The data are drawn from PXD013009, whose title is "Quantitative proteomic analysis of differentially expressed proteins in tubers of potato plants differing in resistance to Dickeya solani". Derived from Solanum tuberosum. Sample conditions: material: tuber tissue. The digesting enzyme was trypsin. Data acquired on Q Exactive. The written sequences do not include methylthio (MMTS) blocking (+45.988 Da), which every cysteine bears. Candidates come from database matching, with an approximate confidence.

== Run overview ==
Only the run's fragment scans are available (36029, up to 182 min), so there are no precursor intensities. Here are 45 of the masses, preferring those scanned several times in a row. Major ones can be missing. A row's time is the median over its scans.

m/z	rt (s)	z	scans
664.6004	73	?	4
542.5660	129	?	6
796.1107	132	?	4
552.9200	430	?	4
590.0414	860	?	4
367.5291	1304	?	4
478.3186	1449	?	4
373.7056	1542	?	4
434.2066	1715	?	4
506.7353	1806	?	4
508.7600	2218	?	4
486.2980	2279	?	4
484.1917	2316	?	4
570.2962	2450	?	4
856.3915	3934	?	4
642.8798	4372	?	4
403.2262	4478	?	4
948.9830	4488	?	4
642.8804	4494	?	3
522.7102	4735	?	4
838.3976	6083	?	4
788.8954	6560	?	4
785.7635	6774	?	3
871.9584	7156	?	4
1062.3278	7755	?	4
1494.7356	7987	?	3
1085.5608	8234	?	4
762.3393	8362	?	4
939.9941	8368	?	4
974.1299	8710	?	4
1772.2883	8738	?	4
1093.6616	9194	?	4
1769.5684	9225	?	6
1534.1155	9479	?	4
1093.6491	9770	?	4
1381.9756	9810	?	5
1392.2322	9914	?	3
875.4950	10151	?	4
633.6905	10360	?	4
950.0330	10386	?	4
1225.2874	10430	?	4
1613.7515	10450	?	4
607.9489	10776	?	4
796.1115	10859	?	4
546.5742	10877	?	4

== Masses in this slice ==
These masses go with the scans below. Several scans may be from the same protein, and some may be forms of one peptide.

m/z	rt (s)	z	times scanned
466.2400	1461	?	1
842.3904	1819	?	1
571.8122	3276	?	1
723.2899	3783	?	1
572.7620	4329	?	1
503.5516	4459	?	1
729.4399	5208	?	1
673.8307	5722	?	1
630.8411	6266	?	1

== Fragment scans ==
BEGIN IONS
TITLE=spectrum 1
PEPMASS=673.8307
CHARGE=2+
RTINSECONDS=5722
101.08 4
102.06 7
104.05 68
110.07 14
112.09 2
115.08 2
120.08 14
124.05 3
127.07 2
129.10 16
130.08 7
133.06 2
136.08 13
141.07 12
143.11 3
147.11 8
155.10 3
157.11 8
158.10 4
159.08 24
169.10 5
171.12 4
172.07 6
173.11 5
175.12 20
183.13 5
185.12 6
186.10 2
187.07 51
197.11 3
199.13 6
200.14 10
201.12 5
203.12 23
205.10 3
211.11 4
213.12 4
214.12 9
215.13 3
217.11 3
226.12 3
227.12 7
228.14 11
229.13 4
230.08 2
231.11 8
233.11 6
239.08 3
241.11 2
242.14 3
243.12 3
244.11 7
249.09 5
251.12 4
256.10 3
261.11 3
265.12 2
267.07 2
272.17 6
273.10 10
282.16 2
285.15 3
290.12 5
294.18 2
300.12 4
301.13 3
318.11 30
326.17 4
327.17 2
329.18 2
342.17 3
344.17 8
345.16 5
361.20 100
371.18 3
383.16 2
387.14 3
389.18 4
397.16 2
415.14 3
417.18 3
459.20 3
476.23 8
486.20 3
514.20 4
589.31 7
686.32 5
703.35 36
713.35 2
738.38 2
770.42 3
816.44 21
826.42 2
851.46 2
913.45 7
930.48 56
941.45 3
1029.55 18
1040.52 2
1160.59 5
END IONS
Ion assignments: 175.12 -> y1 +R | 361.20 -> y2 +W | 476.23 -> y3 +D | 589.31 -> y4 +L | 703.35 -> y5 +N | 816.44 -> y6 +I | 930.48 -> y7 +N | 1029.55 -> y8 +V | 1160.59 -> y9 +M | 187.07 -> b2 +GE | 318.11 -> b3 +M | 417.18 -> b4 +V | 158.10 -> y1-17 | 344.17 -> y2-17 | 459.20 -> y3-17 | 686.32 -> y5-17 | 913.45 -> y7-17 | 514.20 -> b5-17 | 290.12 -> a3 | 200.14 -> int(NI-28) | 214.12 -> int(VN) | 228.14 -> int(NI) | 345.16 -> int(MVN) | 102.06 -> imm(E) | 104.05 -> imm(M) | 112.09 -> imm(R-17)
Top candidate: GEMVNINLDWR (confidence 0.99)
From: EGF-like calcium-binding domain-containing protein (KY290_023694, A0ABQ7V859)

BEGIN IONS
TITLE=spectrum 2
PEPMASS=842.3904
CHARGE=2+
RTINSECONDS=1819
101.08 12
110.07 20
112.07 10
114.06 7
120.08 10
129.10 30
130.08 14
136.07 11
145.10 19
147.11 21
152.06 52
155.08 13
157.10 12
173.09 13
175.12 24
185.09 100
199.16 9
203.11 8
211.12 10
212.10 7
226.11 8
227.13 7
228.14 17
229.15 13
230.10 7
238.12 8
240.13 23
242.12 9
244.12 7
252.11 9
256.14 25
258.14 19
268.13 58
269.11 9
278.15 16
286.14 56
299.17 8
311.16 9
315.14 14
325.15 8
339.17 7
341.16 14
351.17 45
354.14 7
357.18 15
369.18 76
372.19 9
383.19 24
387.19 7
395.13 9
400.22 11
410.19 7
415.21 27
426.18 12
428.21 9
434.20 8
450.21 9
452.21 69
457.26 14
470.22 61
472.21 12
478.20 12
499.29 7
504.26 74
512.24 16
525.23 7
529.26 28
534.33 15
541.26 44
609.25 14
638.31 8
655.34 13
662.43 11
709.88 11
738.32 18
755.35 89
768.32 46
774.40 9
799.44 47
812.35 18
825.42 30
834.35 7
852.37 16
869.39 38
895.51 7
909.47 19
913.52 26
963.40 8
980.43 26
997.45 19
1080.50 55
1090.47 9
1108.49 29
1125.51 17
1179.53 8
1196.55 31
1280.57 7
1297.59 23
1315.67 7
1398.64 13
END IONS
Ion assignments: 147.11 -> y1 +K | 278.15 -> y2 +M | 415.21 -> y3 +H | 529.26 -> y4 +N | 755.35 -> y6 +PE | 869.39 -> y7 +N | 997.45 -> y8 +Q | 1125.51 -> y9 +Q | 1196.55 -> y10 +A | 1297.59 -> y11 +T | 1398.64 -> y12 +T | 114.06 -> b1 +(+42.01)-A | 185.09 -> b2 +A | 286.14 -> b3 +T | 387.19 -> b4 +T | 738.32 -> y6-17 | 852.37 -> y7-17 | 980.43 -> y8-17 | 1108.49 -> y9-17 | 1179.53 -> y10-17 | 1280.57 -> y11-17 | 268.13 -> b3-18 | 369.18 -> b4-18 | 470.22 -> b5-18 | 541.26 -> b6-18 | 157.10 -> a2 | 269.11 -> int(HM) | 478.20 -> int(PENH) | 110.07 -> imm(H)
Top candidate: (+42.01)-AATTTAQQNPENHMK (confidence 0.99)
From: SCP domain-containing protein (LOC102591754, M1BHI6)

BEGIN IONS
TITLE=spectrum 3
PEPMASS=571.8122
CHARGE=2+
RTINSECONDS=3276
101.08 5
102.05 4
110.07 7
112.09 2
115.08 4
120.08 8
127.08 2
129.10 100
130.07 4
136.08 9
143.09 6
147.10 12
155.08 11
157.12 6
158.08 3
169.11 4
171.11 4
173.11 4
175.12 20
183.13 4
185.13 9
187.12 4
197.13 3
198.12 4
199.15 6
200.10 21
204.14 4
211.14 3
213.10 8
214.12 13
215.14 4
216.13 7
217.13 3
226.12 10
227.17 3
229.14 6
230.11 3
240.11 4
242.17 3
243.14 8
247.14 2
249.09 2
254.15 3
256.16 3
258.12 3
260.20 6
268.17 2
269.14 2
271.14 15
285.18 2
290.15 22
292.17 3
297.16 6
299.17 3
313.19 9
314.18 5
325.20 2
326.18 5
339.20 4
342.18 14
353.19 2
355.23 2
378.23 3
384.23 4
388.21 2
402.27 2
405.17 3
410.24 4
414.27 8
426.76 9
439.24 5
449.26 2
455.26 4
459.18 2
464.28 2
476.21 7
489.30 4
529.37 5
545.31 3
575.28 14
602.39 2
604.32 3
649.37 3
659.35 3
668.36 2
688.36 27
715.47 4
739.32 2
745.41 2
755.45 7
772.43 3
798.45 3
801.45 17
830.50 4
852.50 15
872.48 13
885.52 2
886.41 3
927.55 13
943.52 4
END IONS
Ion assignments: 175.12 -> y1 +R | 290.15 -> y2 +D | 405.17 -> y3 +D | 476.21 -> y4 +A | 575.28 -> y5 +V | 688.36 -> y6 +L | 801.45 -> y7 +I | 872.48 -> y8 +A | 943.52 -> y9 +A | 200.10 -> b3 +AGA | 271.14 -> b4 +A | 342.18 -> b5 +A | 455.26 -> b6 +I | 459.18 -> y4-17 | 243.14 -> a4 | 314.18 -> a5 | 214.12 -> int(AAA) | 112.09 -> imm(R-17)
Top candidate: AGAAAILVADDR (confidence 0.99)
From: EGF-like calcium-binding domain-containing protein (KY290_023694, A0ABQ7V859)

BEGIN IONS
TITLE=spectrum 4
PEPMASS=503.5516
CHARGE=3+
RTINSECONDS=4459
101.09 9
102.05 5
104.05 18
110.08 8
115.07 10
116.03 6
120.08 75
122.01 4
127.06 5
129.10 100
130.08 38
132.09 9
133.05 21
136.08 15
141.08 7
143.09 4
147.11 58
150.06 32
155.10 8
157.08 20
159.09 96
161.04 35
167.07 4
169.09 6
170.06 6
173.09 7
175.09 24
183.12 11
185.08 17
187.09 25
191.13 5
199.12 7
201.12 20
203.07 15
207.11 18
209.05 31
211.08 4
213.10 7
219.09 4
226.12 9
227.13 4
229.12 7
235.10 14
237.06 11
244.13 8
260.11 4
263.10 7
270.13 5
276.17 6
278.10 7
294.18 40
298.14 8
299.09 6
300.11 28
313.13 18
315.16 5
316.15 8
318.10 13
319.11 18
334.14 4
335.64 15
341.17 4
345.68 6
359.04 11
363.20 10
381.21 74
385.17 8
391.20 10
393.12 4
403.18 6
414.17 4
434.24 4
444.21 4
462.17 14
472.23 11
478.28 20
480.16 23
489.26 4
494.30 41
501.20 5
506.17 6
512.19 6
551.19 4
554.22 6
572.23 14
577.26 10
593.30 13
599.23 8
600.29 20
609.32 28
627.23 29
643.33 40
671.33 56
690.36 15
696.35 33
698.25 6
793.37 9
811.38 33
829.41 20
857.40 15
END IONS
Ion assignments: 147.11 -> y1 +K | 294.18 -> y2 +F | 381.21 -> y3 +S | 494.30 -> y4 +I | 696.35 -> y6 +SD | 811.38 -> y7 +D | 480.16 -> b4 | 627.23 -> b5 +F | 129.10 -> y1-18 | 363.20 -> y3-18 | 793.37 -> y7-18 | 599.23 -> b11-18^2 | 298.14 -> int(SDI-18) | 316.15 -> int(SDI) | 318.10 -> int(DSD) | 391.20 -> int(KDF) | 403.18 -> int(SDIS) | 120.08 -> imm(F)
Top candidate: SCKDFADSDISFK (confidence 0.99)
From: EGF-like calcium-binding domain-containing protein (KY290_023694, A0ABQ7V859)

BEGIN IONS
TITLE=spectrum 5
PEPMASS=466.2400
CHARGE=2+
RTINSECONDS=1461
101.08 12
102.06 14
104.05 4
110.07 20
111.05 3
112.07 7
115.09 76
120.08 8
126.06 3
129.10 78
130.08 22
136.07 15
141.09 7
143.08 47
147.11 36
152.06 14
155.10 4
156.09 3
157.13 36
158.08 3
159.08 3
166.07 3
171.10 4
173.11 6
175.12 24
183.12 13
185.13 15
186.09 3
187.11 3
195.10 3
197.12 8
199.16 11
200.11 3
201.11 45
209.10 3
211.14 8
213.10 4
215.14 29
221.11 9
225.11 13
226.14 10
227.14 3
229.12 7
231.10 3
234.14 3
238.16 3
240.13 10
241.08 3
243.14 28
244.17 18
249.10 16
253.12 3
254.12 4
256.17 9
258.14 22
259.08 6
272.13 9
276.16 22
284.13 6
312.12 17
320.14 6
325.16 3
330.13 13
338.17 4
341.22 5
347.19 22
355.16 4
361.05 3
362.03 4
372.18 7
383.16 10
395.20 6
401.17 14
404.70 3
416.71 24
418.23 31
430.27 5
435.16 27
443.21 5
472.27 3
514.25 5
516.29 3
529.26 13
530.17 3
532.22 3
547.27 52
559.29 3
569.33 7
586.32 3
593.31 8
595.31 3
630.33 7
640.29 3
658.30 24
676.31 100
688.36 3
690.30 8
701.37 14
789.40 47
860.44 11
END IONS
Ion assignments: 147.11 -> y1 +K | 276.16 -> y2 +E | 347.19 -> y3 +A | 418.23 -> y4 +A | 547.27 -> y5 +E | 676.31 -> y6 +E | 789.40 -> y7 +I | 395.20 -> y7^2 | 860.44 -> y8 +A | 143.08 -> b2 +AA | 256.17 -> b3 +I | 514.25 -> b5 +EE | 129.10 -> y1-18 | 258.14 -> y2-18 | 529.26 -> y5-18 | 658.30 -> y6-18 | 238.16 -> b3-18 | 115.09 -> a2 | 272.13 -> int(EAA) | 330.13 -> int(EEA) | 372.18 -> int(IEE) | 443.21 -> int(AIEE)
Top candidate: AAIEEAAEK (confidence 0.99)
From: CN hydrolase domain-containing protein (KY290_035246, A0ABQ7U7B8)

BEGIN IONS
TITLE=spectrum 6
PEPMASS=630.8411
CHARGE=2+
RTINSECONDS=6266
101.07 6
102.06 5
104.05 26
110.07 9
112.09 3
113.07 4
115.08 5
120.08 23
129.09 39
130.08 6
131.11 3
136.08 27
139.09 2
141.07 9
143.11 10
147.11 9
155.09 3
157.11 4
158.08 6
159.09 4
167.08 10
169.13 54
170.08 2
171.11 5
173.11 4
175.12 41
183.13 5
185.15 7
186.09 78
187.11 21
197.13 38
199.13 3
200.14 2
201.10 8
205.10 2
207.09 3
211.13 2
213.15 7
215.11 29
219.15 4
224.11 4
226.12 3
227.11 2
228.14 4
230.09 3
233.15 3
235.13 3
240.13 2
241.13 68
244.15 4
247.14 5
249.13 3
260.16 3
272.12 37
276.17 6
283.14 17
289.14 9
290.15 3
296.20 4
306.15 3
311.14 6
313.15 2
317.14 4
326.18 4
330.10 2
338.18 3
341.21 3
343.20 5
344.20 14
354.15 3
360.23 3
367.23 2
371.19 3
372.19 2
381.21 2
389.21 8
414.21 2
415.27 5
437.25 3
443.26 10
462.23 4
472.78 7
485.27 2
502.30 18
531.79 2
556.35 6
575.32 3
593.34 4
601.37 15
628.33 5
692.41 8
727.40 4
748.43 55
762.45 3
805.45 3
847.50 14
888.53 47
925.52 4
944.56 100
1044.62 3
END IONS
Ion assignments: 175.12 -> y1 +R | 290.15 -> y2 +D | 389.21 -> y3 +V | 502.30 -> y4 +L | 601.37 -> y5 +V | 748.43 -> y6 +F | 847.50 -> y7 +V | 944.56 -> y8 +P | 472.78 -> y8^2 | 186.09 -> b3 +AGG | 157.11 -> y1-18 | 372.19 -> y3-17 | 485.27 -> y4-17 | 344.20 -> int(PVF) | 360.23 -> int(FVL) | 443.26 -> int(PVFV) | 556.35 -> int(PVFVL) | 104.05 -> imm(M) | 112.09 -> imm(R-17) | 120.08 -> imm(F)
Top candidate: AGGMPVFVLVDR (confidence 0.99)
From: EGF-like calcium-binding domain-containing protein (KY290_023694, A0ABQ7V859)

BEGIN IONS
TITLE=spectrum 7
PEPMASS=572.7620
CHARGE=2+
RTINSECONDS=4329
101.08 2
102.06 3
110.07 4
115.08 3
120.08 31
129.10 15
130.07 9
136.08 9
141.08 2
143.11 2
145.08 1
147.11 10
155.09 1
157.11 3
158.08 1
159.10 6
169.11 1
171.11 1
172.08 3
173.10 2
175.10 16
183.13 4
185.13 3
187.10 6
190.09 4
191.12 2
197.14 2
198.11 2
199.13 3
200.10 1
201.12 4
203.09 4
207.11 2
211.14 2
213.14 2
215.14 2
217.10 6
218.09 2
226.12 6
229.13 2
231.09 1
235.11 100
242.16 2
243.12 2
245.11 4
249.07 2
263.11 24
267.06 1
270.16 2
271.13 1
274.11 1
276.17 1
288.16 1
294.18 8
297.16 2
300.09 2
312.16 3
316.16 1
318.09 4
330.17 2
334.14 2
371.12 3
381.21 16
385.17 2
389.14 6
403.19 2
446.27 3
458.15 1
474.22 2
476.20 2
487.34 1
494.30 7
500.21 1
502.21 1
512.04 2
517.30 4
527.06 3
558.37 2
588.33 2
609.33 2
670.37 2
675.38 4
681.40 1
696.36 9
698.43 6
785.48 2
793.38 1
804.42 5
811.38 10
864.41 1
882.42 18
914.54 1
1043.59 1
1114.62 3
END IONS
Compared with scan 4, this peptide measures about 364.12 Da lighter. Shared peaks include that scan's y1, y2, y3, y4, y6 and y7.
Ion assignments: 147.11 -> y1 +K | 294.18 -> y2 +F | 381.21 -> y3 +S | 494.30 -> y4 +I | 609.33 -> y5 +D | 696.36 -> y6 +S | 811.38 -> y7 +D | 882.42 -> y8 +A | 334.14 -> b3 +DFA | 276.17 -> y2-18 | 793.38 -> y7-18 | 864.41 -> y8-18 | 235.11 -> a2 | 318.09 -> int(DSD) | 403.19 -> int(SDIS) | 120.08 -> imm(F)
Top candidate: DFADSDISFK (confidence 0.99)
From: EGF-like calcium-binding domain-containing protein (KY290_023694, A0ABQ7V859)

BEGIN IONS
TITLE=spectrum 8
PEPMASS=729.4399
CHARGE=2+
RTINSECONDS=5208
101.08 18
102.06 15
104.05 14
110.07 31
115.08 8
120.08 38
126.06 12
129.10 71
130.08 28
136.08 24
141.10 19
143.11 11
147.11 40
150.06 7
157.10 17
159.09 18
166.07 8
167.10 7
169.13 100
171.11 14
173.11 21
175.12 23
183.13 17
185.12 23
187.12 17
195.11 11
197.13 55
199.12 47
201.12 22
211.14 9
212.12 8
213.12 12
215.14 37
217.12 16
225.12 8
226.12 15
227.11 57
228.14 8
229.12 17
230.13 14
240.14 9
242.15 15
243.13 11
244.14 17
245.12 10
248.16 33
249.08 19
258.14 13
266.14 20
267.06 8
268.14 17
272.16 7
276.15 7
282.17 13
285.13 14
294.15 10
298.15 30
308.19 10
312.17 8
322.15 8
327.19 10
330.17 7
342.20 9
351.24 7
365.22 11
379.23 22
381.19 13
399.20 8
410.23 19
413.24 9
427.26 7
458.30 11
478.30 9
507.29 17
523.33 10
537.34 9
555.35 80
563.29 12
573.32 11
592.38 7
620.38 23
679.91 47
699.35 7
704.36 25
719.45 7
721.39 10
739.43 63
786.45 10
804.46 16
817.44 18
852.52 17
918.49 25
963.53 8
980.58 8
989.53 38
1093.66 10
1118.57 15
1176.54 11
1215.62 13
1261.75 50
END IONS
Ion assignments: 458.30 -> y4 | 555.35 -> y5 +P | 739.43 -> y7 +PS | 852.52 -> y8 +L | 980.58 -> y9 +Q | 1093.66 -> y10 +L | 1261.75 -> y12 +PA | 679.91 -> y13^2 +P | 197.13 -> b2 +VP | 365.22 -> b4 +PA | 478.30 -> b5 +L | 719.45 -> b7 +QL | 537.34 -> y5-18 | 379.23 -> int(PPAL) | 507.29 -> int(PPALQ) | 523.33 -> int(PALQL) | 620.38 -> int(PPALQL)
Top candidate: VPPALQLPSPPITK (confidence 0.99)
From: CN hydrolase domain-containing protein (KY290_035246, A0ABQ7U7B8)

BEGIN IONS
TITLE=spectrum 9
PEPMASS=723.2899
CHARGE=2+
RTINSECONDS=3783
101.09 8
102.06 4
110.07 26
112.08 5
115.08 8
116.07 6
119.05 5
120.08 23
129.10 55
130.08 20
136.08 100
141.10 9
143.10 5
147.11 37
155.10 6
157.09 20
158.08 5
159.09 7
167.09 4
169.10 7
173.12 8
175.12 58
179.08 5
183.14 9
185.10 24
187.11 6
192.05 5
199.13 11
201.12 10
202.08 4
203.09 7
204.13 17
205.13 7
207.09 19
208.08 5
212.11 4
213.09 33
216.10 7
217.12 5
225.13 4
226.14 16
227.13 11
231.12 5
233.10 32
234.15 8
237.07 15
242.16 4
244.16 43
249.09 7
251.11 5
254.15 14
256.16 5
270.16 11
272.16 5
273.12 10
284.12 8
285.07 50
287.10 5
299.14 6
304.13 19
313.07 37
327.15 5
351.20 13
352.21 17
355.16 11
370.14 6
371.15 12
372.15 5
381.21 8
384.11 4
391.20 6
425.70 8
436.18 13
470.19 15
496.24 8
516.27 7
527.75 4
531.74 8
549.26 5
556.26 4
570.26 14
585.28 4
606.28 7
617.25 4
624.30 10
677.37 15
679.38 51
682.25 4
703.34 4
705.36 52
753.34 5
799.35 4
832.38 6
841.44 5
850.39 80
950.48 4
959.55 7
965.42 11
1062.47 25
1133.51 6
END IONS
Ion assignments: 234.15 -> y2 +SK | 381.21 -> y3 +F | 496.24 -> y4 +D | 624.30 -> y5 +Q | 753.34 -> y6 +E | 850.39 -> y7 +P | 425.70 -> y7^2 | 965.42 -> y8 +D | 1062.47 -> y9 +P | 531.74 -> y9^2 | 1133.51 -> y10 +A | 384.11 -> b3 +YCA | 129.10 -> y1-18 | 130.08 -> y1-17 | 217.12 -> y2-17 | 832.38 -> y7-18 | 285.07 -> a2 | 284.12 -> int(APD) | 355.16 -> int(PEQ) | 470.19 -> int(DPEQ) | 617.25 -> int(PEQDF) | 102.06 -> imm(E) | 120.08 -> imm(F) | 136.08 -> imm(Y)
Top candidate: YCAPDPEQDFSK (confidence 0.99)
From: EGF-like calcium-binding domain-containing protein (KY290_023694, A0ABQ7V859)

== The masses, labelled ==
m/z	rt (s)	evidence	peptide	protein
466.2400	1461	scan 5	AAIEEAAEK	CN hydrolase domain-containing protein (A0ABQ7U7B8)
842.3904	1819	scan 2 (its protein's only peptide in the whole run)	(+42.01)-AATTTAQQNPENHMK	SCP domain-containing protein (M1BHI6) (rests on one peptide)
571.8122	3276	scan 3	AGAAAILVADDR	EGF-like calcium-binding domain-containing protein (A0ABQ7V859)
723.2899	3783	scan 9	YCAPDPEQDFSK	EGF-like calcium-binding domain-containing protein (A0ABQ7V859)
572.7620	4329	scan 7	DFADSDISFK	EGF-like calcium-binding domain-containing protein (A0ABQ7V859)
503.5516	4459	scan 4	SCKDFADSDISFK	EGF-like calcium-binding domain-containing protein (A0ABQ7V859)
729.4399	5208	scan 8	VPPALQLPSPPITK	CN hydrolase domain-containing protein (A0ABQ7U7B8)
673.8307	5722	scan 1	GEMVNINLDWR	EGF-like calcium-binding domain-containing protein (A0ABQ7V859)
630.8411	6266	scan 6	AGGMPVFVLVDR	EGF-like calcium-binding domain-containing protein (A0ABQ7V859)

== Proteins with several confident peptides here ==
- Scans 1, 3, 4, 6, 7 and 9: 6 peptides of EGF-like calcium-binding domain-containing protein (KY290_023694, A0ABQ7V859). These scans cover residues 535-547, 550-561, 576-587, 632-642 and 722-733 of its 1088 residues.
- Scans 5 and 8: 2 peptides of CN hydrolase domain-containing protein (KY290_035246, A0ABQ7U7B8). These scans cover residues 12-25 and 48-56 of its 307 residues.